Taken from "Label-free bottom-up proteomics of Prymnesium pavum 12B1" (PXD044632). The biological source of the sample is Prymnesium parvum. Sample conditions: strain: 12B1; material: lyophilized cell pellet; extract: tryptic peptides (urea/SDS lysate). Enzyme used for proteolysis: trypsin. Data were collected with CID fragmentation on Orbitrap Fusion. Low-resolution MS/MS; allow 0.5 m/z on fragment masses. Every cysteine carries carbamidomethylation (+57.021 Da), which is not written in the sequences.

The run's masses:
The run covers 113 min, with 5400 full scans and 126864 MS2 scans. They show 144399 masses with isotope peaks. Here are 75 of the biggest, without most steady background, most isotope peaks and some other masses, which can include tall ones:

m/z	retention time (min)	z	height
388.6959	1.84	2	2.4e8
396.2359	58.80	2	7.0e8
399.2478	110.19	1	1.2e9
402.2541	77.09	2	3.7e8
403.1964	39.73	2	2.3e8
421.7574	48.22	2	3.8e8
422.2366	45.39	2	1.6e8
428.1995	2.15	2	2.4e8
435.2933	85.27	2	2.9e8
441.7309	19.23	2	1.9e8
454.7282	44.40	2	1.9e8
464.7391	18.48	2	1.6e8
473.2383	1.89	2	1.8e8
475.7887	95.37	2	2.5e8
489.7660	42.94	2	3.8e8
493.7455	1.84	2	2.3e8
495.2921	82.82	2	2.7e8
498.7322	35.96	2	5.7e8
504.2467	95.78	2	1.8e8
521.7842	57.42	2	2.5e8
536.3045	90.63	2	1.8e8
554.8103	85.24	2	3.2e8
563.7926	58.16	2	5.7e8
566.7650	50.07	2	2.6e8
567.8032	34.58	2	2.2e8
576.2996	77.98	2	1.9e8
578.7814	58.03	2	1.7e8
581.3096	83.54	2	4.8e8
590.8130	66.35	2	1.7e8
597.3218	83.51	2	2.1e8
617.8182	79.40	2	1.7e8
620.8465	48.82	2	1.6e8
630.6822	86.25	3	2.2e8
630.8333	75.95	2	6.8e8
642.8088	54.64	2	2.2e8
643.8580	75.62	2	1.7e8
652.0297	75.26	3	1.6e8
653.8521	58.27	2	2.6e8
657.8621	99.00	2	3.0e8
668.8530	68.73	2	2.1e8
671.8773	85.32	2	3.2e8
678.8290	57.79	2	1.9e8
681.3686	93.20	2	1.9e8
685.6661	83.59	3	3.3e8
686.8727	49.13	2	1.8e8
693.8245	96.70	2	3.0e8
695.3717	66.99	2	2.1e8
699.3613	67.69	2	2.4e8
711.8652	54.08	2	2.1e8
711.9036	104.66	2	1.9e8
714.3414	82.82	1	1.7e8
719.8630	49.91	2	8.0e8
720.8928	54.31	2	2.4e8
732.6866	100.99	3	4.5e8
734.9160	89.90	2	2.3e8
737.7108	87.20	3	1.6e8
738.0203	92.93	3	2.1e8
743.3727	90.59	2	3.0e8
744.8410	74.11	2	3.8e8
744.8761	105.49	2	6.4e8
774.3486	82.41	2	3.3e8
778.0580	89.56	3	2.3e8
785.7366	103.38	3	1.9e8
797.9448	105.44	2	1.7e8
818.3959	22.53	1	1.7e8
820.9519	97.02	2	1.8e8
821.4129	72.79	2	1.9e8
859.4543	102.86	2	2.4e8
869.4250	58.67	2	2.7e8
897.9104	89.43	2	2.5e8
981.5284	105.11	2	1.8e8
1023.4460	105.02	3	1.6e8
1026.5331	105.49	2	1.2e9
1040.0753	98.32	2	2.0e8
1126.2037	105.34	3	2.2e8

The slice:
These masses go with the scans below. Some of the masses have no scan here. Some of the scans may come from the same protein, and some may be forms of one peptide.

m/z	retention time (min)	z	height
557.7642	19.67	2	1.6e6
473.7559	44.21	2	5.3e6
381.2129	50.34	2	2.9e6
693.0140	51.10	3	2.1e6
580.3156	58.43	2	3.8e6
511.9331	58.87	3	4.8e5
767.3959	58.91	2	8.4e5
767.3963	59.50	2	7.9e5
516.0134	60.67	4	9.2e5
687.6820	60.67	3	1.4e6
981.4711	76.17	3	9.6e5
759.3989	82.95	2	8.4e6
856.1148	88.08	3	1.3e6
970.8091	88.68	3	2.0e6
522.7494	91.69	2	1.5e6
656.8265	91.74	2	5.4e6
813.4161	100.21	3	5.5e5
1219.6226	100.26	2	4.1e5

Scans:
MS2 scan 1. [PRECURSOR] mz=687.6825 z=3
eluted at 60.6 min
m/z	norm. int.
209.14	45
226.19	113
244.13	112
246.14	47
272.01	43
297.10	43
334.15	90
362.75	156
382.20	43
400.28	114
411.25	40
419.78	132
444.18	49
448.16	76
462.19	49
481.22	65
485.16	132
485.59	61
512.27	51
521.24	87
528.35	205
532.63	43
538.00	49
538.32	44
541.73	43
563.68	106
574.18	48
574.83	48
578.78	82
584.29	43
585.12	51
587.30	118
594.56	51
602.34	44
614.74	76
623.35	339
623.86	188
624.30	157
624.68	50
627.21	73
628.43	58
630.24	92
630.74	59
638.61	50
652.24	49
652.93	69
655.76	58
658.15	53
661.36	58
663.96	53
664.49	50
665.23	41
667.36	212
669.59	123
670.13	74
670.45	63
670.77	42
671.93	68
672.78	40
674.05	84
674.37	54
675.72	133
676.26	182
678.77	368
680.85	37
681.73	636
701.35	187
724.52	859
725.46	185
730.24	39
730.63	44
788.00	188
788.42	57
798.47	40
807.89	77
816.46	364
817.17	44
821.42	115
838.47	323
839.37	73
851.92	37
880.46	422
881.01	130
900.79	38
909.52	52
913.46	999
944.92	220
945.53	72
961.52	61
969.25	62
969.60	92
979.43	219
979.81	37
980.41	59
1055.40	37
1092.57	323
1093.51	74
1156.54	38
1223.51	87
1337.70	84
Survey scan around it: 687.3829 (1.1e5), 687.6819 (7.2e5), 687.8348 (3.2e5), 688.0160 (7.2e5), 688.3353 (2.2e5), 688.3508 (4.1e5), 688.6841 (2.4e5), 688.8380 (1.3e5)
First choice: ATEGKDVDYLMNPVQRPK 0.99
Matched peaks: {"y2-H2O+": 226.19, "y2+ or b5++": 244.13, "y6++": 362.75, "y3+": 400.28, "y7++": 419.78, "y4+": 528.35, "b6-H2O+": 584.29, "y15+++": 587.30, "b6+": 602.34, "y10++": 623.35, "b12++": 669.59, "y11++": 680.85, "parent-H2O+++": 681.73, "b7+": 701.35, "y6+": 724.52, "y6+ 13C": 725.46, "y13++": 788.00, "b8-H2O+": 798.47, "b8+": 816.46, "y7-NH3+": 821.42, "y7+": 838.47, "y7+ 13C": 839.37, "y15++": 880.46, "b16++": 909.52, "y16++": 944.92, "y8+": 969.60, "b9+": 979.43, "b10+": 1092.57, "b10+ 13C": 1093.51, "b11+": 1223.51, "b12+": 1337.70}

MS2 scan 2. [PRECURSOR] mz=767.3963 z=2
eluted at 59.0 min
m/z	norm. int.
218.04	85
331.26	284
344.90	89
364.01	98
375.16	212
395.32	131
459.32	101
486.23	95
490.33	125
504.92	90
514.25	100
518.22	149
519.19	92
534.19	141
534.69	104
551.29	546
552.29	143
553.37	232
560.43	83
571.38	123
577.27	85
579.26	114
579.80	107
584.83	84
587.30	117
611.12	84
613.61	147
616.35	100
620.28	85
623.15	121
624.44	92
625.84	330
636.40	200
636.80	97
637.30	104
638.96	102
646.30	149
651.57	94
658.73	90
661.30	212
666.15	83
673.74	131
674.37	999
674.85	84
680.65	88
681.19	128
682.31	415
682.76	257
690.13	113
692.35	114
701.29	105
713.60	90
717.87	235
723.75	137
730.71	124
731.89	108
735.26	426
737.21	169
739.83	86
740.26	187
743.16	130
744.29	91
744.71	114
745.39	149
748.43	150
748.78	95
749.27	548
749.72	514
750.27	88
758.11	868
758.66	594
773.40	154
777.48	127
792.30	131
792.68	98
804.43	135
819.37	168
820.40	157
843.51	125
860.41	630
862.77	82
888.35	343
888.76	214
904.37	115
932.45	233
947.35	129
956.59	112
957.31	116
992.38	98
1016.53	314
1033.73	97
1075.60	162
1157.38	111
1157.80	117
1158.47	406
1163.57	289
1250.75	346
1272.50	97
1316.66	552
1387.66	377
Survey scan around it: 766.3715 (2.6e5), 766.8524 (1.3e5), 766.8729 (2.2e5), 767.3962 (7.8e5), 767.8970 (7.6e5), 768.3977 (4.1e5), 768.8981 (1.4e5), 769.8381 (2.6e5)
First choice: AVLSM[+15.9949]QDVSQQIAK 0.99
Matched peaks: {"y2+": 218.04, "y3+": 331.26, "y4+": 459.32, "a5+": 490.33, "b5+": 518.22, "y5+": 587.30, "y11++": 625.84, "b6+": 646.30, "y6+": 674.37, "y12++": 682.31, "parent-H2O++": 758.11, "y7+": 773.40, "b8+": 860.41, "y8+": 888.35, "b9+": 947.35, "y9+": 1016.53, "b10+": 1075.60, "y10+": 1163.57, "y11+": 1250.75, "b12+": 1316.66, "b13+": 1387.66}

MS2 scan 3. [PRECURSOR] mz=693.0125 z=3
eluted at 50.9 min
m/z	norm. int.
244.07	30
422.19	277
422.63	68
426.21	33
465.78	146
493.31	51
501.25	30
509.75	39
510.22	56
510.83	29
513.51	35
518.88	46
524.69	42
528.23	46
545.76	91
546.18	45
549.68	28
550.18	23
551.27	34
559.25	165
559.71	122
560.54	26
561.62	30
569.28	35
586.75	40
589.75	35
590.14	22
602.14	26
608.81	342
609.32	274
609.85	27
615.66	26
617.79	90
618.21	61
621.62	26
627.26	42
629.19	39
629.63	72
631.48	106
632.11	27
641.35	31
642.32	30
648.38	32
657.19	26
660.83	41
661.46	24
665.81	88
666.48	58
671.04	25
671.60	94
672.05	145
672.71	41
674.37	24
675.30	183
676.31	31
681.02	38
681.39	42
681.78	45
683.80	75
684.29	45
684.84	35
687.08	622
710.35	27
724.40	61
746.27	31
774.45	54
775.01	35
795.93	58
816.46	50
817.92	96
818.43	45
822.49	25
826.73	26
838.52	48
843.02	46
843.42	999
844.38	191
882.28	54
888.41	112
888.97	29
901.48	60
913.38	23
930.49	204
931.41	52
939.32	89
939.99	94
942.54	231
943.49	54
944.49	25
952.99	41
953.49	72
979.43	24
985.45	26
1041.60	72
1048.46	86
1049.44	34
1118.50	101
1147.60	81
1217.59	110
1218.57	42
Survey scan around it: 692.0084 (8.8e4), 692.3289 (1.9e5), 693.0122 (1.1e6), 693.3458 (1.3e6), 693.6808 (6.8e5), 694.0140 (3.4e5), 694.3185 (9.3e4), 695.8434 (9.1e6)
Compared with scan 1, the neutral mass is about 15.99 Da heavier. Recurring here: that scan's b6+, b8+, b9+, y4+, y6+ and y7+. Shifted by that mass, divided by the ion's charge: scan 1's y8+ to 985.45, y10++ to 631.48, y15++ to 888.41.
First choice: ATEGKDVDYLM[+15.9949]NPVQRPK 0.99
Matched peaks: {"y4+": 528.23, "b6+": 602.14, "y5-H2O+": 609.32, "y10++": 631.48, "parent-H2O+++": 687.08, "y6+": 724.40, "b8+": 816.46, "y7+": 838.52, "y15++": 888.41, "b9+": 979.43, "y8+": 985.45}

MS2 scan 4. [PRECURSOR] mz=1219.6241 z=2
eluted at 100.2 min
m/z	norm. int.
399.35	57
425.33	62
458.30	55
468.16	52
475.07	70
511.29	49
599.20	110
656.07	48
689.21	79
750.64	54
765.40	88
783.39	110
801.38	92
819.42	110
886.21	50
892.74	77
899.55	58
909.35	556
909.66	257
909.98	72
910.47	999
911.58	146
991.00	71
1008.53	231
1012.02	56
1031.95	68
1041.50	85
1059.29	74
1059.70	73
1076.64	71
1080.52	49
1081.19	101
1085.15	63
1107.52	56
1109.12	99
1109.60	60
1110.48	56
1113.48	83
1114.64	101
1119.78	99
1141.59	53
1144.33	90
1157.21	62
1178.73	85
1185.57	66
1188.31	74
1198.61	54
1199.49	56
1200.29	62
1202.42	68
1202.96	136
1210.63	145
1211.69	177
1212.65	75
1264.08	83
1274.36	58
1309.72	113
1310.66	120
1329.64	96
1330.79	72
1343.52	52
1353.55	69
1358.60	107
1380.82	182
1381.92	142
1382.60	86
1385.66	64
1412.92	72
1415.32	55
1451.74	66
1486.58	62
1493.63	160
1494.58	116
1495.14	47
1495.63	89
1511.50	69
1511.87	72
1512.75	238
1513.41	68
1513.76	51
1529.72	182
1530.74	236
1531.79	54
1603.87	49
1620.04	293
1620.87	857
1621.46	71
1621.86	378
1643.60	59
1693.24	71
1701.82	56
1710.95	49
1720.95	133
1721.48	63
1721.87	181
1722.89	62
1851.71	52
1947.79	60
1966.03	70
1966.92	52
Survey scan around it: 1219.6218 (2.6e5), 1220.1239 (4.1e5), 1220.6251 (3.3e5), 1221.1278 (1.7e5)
First choice: TSVADIMTPAAAVTTVPSSYTVQK 0.90
Matched peaks: {"y4-NH3+": 458.30, "b8-H2O+": 801.38, "b8+": 819.42, "y8+": 909.35, "y9+": 1008.53, "b11-NH3+": 1041.50, "y10+": 1109.60, "y12+": 1309.72, "b14+": 1329.64, "b14+ 13C": 1330.79, "y13+": 1380.82, "y13+ 13C": 1381.92, "y14+": 1451.74, "b16-H2O+": 1511.87, "b16+": 1529.72, "y16+": 1620.04, "y17+": 1720.95}

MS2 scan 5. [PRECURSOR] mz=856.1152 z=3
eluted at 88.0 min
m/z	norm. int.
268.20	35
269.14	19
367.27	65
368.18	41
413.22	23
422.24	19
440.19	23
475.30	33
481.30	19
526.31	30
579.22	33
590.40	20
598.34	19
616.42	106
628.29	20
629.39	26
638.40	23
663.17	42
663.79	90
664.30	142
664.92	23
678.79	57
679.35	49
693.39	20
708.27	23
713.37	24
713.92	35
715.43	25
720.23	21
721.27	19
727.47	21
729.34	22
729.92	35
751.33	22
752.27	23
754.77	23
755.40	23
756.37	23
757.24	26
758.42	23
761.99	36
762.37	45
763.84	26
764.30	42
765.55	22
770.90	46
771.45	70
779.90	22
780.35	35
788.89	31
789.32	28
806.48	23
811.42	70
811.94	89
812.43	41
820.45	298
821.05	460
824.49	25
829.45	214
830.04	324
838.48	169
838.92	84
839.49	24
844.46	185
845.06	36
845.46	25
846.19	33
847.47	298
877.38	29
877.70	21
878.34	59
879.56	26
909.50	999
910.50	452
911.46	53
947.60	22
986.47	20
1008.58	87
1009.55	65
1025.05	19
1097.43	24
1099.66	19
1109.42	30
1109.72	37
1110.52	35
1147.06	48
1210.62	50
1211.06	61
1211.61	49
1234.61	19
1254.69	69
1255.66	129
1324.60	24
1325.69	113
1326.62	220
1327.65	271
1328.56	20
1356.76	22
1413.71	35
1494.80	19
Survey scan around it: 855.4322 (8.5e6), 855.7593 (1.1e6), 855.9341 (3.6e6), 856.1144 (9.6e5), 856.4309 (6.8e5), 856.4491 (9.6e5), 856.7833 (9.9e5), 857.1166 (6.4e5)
Against scan 4, this peptide measures about 128.09 Da heavier. The peaks in common include that scan's y8+, y9+ and y10+. Shifted by that mass: scan 4's b8+ to 947.60 (b9+ here).
First choice: KTSVADIMTPAAAVTTVPSSYTVQK 0.99
Matched peaks: {"y4+": 475.30, "b13++": 629.39, "y5+": 638.40, "b7+": 715.43, "y15++": 761.99, "b16++": 779.90, "b17-H2O++": 820.45, "b17++ or b8-NH3+": 829.45, "y8+": 909.50, "y8+ 13C": 910.50, "b9+": 947.60, "y9+": 1008.58, "y9+ 13C": 1009.55, "y10+": 1109.72, "b14+": 1356.76}

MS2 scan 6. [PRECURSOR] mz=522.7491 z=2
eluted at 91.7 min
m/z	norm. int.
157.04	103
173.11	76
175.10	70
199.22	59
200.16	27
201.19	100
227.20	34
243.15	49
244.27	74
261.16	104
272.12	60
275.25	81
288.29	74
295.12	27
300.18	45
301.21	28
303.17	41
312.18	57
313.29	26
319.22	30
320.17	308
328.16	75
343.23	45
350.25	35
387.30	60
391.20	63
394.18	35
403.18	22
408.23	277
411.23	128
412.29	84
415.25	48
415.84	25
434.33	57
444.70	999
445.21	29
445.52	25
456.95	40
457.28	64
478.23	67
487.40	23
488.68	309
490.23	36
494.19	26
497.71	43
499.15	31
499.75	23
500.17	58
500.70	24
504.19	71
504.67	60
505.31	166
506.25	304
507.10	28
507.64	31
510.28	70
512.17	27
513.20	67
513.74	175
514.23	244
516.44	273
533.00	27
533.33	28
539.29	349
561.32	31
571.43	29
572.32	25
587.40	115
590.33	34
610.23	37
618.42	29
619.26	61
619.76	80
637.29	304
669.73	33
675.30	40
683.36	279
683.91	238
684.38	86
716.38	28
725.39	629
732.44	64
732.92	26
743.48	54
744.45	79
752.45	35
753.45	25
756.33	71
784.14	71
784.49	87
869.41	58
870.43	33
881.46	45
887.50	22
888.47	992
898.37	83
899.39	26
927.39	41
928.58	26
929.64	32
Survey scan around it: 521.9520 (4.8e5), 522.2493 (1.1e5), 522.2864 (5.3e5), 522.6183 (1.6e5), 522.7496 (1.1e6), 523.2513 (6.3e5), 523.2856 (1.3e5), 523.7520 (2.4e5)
First choice: GVYWMFNK 0.99
Matched peaks: {"b2+": 157.04, "y2-H2O+": 243.15, "y2+": 261.16, "b3+": 320.17, "y3-NH3+": 391.20, "y3+": 408.23, "y6++": 444.70, "b4+": 506.25, "b4+ 13C": 507.10, "parent-H2O++": 513.74, "y4+": 539.29, "b5-H2O+": 619.26, "b5+": 637.29, "y5+": 725.39, "b6+": 784.49, "b7-NH3+": 881.46, "y6+": 888.47, "b7+": 898.37, "b7+ 13C": 899.39}

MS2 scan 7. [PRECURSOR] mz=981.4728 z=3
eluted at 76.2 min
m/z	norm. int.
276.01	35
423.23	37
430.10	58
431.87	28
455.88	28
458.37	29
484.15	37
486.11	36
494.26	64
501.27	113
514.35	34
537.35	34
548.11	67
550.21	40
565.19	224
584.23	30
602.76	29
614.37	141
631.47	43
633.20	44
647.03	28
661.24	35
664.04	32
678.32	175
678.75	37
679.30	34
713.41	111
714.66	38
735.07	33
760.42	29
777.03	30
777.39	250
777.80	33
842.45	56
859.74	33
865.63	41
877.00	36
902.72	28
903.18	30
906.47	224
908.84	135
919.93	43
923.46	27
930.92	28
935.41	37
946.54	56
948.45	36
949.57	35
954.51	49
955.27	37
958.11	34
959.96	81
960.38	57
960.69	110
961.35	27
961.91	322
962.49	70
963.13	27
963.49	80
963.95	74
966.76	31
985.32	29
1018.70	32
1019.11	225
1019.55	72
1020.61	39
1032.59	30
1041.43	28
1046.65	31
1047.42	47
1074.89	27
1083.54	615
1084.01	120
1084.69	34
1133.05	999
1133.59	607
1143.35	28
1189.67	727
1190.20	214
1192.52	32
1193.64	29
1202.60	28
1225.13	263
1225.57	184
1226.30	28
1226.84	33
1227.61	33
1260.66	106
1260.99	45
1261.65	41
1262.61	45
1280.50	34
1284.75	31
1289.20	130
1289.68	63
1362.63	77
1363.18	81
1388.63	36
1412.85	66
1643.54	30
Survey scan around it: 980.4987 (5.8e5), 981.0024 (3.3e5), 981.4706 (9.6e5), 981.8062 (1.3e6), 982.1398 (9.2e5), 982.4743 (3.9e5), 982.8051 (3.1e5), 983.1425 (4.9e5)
First choice: AM[+15.9949]M[+15.9949]QAIVENPSLASTYRPTSVTCVQR 0.90
Matched peaks: {"b4+": 494.26, "b5+": 565.19, "b6-NH3+": 661.24, "b6+": 678.32, "b7+": 777.39, "b8+": 906.47, "y24+++": 908.84, "b17++": 948.45, "y17++": 961.91, "y18++": 1019.11, "y19++": 1083.54, "y20++": 1133.05, "y21++": 1189.67, "y22++": 1225.13, "y23++": 1289.20, "y24++": 1363.18, "b13+": 1388.63}

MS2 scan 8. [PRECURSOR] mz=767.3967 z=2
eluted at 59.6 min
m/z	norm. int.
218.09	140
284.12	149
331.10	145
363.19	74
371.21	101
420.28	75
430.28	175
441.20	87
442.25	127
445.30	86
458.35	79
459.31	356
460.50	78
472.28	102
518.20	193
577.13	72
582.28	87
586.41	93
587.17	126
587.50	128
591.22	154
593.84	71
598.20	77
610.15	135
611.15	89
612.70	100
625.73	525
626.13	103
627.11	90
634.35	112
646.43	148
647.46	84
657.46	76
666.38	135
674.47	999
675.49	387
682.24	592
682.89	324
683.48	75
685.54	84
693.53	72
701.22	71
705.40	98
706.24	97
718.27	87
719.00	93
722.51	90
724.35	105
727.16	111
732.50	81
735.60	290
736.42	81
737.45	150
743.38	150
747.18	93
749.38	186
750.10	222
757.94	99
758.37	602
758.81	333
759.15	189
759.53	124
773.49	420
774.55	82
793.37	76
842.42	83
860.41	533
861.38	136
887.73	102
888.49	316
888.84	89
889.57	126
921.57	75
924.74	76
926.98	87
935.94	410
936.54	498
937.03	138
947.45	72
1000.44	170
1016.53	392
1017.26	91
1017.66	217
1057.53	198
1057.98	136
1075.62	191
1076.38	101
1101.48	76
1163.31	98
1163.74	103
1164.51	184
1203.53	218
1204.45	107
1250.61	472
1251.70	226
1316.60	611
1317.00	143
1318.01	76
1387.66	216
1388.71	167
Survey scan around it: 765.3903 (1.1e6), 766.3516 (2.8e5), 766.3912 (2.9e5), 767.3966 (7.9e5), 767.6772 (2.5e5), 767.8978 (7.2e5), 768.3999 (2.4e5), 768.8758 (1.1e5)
The same precursor as scan 2. The peaks in common include scan 2's y5+, y6+, y7+, y8+, y9+, y11+, y11++ and y12++.
First choice: AVLSM[+15.9949]QDVSQQIAK 0.99
Matched peaks: {"y2+": 218.09, "b3+": 284.12, "y3+": 331.10, "b4+": 371.21, "y4-H2O+": 441.20, "y4-NH3+": 442.25, "y4+": 459.31, "y4+ 13C": 460.50, "b5+": 518.20, "y10++": 582.28, "y5+": 587.50, "y11++": 625.73, "b6+": 646.43, "y6-NH3+": 657.46, "y6+": 674.47, "y6+ 13C": 675.49, "y12++": 682.24, "b7-H2O+": 743.38, "parent-H2O++": 758.37, "y7+": 773.49, "y7+ 13C": 774.55, "b8-H2O+": 842.42, "b8+": 860.41, "b8+ 13C": 861.38, "y8+": 888.49, "b9+": 947.45, "y9+": 1016.53, "b10-H2O+": 1057.53, "b10+": 1075.62, "b11+": 1203.53, "b11+ 13C": 1204.45, "y11+": 1250.61, "y11+ 13C": 1251.70, "b12+": 1316.60, "b13+": 1387.66, "b13+ 13C": 1388.71}

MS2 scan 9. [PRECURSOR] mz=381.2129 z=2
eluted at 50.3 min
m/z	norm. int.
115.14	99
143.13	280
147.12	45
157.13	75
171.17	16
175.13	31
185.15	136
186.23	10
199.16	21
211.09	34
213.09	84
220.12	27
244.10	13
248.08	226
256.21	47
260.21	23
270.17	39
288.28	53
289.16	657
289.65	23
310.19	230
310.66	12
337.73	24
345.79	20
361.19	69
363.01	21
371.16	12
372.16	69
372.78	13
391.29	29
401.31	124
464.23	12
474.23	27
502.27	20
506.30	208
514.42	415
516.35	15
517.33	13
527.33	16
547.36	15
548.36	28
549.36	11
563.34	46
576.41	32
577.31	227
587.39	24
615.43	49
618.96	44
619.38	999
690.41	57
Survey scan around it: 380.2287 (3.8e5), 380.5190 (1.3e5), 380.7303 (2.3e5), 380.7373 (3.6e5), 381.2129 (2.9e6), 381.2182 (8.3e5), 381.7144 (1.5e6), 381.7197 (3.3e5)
First choice: AAIDMIK 0.99
Matched peaks: {"a2+": 115.14, "b2+": 143.13, "y1+": 147.12, "b3+": 256.21, "y2+": 260.21, "y5++": 310.19, "y3+": 391.29, "a5+": 474.23, "b5+": 502.27, "y4+": 506.30, "a6+": 587.39, "b6+": 615.43, "y5+": 619.38, "y6+": 690.41}

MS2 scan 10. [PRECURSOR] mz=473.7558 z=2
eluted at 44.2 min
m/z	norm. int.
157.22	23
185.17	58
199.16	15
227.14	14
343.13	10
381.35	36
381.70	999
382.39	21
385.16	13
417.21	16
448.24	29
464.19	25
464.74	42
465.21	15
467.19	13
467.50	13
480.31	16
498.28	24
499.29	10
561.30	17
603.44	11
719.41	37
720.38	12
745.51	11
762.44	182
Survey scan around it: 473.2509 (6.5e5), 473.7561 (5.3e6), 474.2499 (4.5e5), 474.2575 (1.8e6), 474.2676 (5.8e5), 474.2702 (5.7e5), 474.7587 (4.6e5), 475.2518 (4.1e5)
First choice: IAPNASAFR 0.90
Matched peaks: {"b2+": 185.17, "y7++": 381.70, "parent-H2O++": 464.74, "y7+": 762.44}

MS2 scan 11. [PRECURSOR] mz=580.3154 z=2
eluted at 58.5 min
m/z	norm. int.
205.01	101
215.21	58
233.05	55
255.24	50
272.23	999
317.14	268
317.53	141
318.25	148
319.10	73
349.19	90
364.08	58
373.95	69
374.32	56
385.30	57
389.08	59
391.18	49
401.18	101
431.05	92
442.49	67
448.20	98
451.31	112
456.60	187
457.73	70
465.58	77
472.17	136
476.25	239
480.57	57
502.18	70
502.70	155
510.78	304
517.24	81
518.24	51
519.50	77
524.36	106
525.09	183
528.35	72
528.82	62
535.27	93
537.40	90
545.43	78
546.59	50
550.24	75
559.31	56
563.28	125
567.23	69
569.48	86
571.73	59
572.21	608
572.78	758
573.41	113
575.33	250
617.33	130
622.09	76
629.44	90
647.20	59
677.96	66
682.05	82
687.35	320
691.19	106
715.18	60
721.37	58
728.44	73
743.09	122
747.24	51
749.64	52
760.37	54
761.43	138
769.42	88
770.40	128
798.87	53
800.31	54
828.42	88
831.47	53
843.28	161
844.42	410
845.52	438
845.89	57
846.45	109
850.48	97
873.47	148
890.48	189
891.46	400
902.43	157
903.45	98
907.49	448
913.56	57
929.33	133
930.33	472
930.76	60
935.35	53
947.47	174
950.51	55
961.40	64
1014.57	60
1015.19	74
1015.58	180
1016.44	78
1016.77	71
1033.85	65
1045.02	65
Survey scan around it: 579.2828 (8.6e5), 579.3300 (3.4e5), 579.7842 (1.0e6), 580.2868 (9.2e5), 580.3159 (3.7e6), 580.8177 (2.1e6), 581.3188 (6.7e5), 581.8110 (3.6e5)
First choice: unidentified

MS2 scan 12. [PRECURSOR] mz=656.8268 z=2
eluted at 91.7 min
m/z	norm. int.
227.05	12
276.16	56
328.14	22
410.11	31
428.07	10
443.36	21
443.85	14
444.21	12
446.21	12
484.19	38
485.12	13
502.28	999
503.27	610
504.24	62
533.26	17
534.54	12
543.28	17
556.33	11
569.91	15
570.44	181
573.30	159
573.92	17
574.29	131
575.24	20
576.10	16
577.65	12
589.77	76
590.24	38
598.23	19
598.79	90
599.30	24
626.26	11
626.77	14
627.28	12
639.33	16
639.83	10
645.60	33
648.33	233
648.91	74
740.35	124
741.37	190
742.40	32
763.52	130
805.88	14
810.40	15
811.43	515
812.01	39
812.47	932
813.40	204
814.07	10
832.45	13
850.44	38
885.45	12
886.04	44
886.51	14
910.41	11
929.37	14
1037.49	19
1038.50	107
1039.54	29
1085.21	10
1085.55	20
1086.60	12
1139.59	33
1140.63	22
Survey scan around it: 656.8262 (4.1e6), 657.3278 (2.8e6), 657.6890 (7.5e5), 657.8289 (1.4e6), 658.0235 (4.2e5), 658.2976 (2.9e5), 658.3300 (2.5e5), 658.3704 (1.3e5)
First choice: DINHFLAPETGV 0.99
Matched peaks: {"y3+": 276.16, "y5-H2O+": 484.19, "y5-H2O+ 13C": 485.12, "y5+": 502.28, "y6+": 573.30, "b6+": 740.35, "b7+": 811.43}

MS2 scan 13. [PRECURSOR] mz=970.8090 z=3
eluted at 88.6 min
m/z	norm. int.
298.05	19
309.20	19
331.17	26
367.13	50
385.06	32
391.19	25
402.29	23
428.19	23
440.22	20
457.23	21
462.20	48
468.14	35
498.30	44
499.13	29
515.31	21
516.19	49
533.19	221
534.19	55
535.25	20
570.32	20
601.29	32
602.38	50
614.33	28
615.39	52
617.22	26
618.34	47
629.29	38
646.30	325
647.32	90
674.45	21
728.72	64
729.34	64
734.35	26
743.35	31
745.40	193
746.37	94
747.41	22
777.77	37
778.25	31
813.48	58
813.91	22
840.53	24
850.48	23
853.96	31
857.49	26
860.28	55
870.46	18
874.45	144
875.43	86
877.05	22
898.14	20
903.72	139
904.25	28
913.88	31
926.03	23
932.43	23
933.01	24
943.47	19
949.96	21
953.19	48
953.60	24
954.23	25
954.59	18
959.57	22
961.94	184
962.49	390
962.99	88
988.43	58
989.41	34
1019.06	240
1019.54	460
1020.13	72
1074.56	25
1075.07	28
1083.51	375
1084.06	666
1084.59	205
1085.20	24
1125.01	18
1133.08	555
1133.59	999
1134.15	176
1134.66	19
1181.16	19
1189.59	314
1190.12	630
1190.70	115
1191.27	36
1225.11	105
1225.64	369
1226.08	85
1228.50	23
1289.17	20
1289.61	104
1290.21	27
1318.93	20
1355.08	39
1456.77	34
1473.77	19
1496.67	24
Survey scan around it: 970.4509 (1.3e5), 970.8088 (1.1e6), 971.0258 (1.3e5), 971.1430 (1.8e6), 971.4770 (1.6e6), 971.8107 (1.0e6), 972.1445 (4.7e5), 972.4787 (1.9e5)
Compared with scan 7, this peptide measures about 31.99 Da lighter. Recurring here: that scan's y17++, y18++, y19++, y20++, y21++, y22++ and y23++. Moved by the same mass: scan 7's b4+ to 462.20, b5+ to 533.19, b6+ to 646.30, b7+ to 745.40, b8+ to 874.45.
First choice: AMMQAIVENPSLASTYRPTSVTCVQR 0.99
Matched peaks: {"y3+": 402.29, "b4+": 462.20, "b5-NH3+": 516.19, "b5+": 533.19, "b5+ 13C": 534.19, "b6-NH3+": 629.29, "b6+": 646.30, "b6+ 13C": 647.32, "b7+": 745.40, "b7+ 13C": 746.37, "y14++": 813.48, "b8+": 874.45, "b8+ 13C": 875.43, "y24+++": 903.72, "y17++": 961.94, "b9+": 988.43, "b9+ 13C": 989.41, "y18++": 1019.06, "y19++": 1083.51, "y20++": 1133.08, "y21++": 1189.59, "y22++": 1225.11, "y23++": 1289.61}

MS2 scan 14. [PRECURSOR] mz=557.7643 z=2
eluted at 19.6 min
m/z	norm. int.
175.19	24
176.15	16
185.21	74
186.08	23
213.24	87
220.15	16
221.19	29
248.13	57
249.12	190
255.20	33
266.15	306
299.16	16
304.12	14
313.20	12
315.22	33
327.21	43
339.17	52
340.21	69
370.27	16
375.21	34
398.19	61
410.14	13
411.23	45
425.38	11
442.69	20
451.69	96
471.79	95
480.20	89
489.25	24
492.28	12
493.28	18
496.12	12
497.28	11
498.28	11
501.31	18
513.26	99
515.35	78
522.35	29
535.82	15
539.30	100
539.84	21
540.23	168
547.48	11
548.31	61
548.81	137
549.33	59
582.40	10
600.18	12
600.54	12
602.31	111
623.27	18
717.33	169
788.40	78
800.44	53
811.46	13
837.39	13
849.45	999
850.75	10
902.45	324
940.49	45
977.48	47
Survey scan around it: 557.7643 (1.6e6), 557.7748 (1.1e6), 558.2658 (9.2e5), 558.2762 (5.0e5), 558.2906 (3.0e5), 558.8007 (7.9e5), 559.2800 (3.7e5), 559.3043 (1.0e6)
First choice: HQPETFAER 0.99
Matched peaks: {"y1+": 175.19, "b2-H2O+": 248.13, "b2-NH3+": 249.12, "b2+": 266.15, "y3+": 375.21, "y8-H2O++": 480.20, "y8++": 489.25, "y4+": 522.35, "parent-H2O++": 548.81, "y7+": 849.45, "b8+": 940.49, "y8+": 977.48}

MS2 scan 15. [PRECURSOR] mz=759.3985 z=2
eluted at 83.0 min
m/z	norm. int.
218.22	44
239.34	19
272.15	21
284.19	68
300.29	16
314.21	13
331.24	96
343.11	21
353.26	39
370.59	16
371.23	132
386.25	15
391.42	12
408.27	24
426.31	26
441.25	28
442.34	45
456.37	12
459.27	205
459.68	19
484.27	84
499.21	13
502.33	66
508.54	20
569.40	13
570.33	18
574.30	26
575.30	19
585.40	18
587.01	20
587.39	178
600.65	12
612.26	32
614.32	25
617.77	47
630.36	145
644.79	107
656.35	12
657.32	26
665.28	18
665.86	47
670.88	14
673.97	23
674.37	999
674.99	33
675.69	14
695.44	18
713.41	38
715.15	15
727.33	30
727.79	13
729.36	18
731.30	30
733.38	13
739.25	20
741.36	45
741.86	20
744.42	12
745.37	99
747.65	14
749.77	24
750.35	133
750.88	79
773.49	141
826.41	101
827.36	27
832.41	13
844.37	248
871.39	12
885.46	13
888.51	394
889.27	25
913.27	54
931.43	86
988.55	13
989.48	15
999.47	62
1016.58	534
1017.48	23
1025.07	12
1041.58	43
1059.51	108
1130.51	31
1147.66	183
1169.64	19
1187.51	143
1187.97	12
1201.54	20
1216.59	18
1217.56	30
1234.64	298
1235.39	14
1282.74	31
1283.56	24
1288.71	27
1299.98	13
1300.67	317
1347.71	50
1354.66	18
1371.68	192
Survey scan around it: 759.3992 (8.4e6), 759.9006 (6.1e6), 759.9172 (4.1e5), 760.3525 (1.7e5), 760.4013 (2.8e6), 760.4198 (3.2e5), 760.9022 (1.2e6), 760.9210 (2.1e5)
Compared with scan 2, this peptide measures about 16.00 Da lighter. Recurring here: scan 2's y2+, y3+, y4+, y5+, y6+, y7+, y8+ and y9+. Shifted by that mass: scan 2's b5+ to 502.33, b6+ to 630.36, b8+ to 844.37, b9+ to 931.43, b10+ to 1059.51.
First choice: AVLSMQDVSQQIAK 0.99
Matched peaks: {"y2+": 218.22, "b3+": 284.19, "y3+": 331.24, "b4-H2O+": 353.26, "b4+": 371.23, "y4-H2O+": 441.25, "y4-NH3+": 442.34, "y4+": 459.27, "b5-H2O+": 484.27, "b5+": 502.33, "y10++": 574.30, "y5+": 587.39, "b6-H2O+": 612.26, "y11++": 617.77, "b6+": 630.36, "y6-NH3+": 657.32, "y6+": 674.37, "b7-H2O+": 727.33, "b7+": 745.37, "parent-H2O++": 750.35, "y7+": 773.49, "b8-H2O+": 826.41, "b8+": 844.37, "y8+": 888.51, "b9+": 931.43, "y9-NH3+": 999.47, "y9+": 1016.58, "y9+ 13C": 1017.48, "b10-H2O+": 1041.58, "b10+": 1059.51, "y10-NH3+": 1130.51, "y10+": 1147.66, "b11+": 1187.51, "y11-NH3+": 1217.56, "y11+": 1234.64, "b12-H2O+": 1282.74, "b12+": 1300.67, "y12+": 1347.71, "b13+": 1371.68}

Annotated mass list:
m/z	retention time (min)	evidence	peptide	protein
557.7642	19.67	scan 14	HQPETFAER	Alternative oxidase (A0AB34IJH2)
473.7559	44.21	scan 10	IAPNASAFR	CBS domain-containing protein (A0AB34JGP7)
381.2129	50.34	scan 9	AAIDMIK	CBS domain-containing protein (A0AB34JGP7)
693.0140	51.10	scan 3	ATEGKDVDYLM[+15.9949]NPVQRPK	Alternative oxidase (A0AB34IJH2)
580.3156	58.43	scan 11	not assigned	-
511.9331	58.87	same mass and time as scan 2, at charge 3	AVLSM[+15.9949]QDVSQQIAK	CBS domain-containing protein (A0AB34JGP7)
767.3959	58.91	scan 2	AVLSM[+15.9949]QDVSQQIAK	CBS domain-containing protein (A0AB34JGP7)
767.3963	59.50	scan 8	AVLSM[+15.9949]QDVSQQIAK	CBS domain-containing protein (A0AB34JGP7)
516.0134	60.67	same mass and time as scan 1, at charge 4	ATEGKDVDYLMNPVQRPK	Alternative oxidase (A0AB34IJH2)
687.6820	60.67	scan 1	ATEGKDVDYLMNPVQRPK	Alternative oxidase (A0AB34IJH2)
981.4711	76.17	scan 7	AM[+15.9949]M[+15.9949]QAIVENPSLASTYRPTSVTCVQR	CBS domain-containing protein (A0AB34JGP7)
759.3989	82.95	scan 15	AVLSMQDVSQQIAK	CBS domain-containing protein (A0AB34JGP7)
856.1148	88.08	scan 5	KTSVADIMTPAAAVTTVPSSYTVQK	CBS domain-containing protein (A0AB34JGP7)
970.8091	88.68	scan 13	AMMQAIVENPSLASTYRPTSVTCVQR	CBS domain-containing protein (A0AB34JGP7)
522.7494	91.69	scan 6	GVYWMFNK	Alternative oxidase (A0AB34IJH2)
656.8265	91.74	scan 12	DINHFLAPETGV	CBS domain-containing protein (A0AB34JGP7)
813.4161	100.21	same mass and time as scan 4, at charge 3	TSVADIMTPAAAVTTVPSSYTVQK	CBS domain-containing protein (A0AB34JGP7)
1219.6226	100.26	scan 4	TSVADIMTPAAAVTTVPSSYTVQK	CBS domain-containing protein (A0AB34JGP7)

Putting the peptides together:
- Scans 1, 3, 6 and 14: 3 peptides of Alternative oxidase (AB1Y20_011788, A0AB34IJH2). These scans cover residues 86-94, 102-109 and 318-335 of its 339 residues.
- Scans 2, 4, 5, 7, 8, 9, 10, 12, 13 and 15: 7 peptides of CBS domain-containing protein (AB1Y20_022594, A0AB34JGP7). These scans cover residues 26-41, 76-100, 123-136, 248-273 and 308-319 of its 319 residues.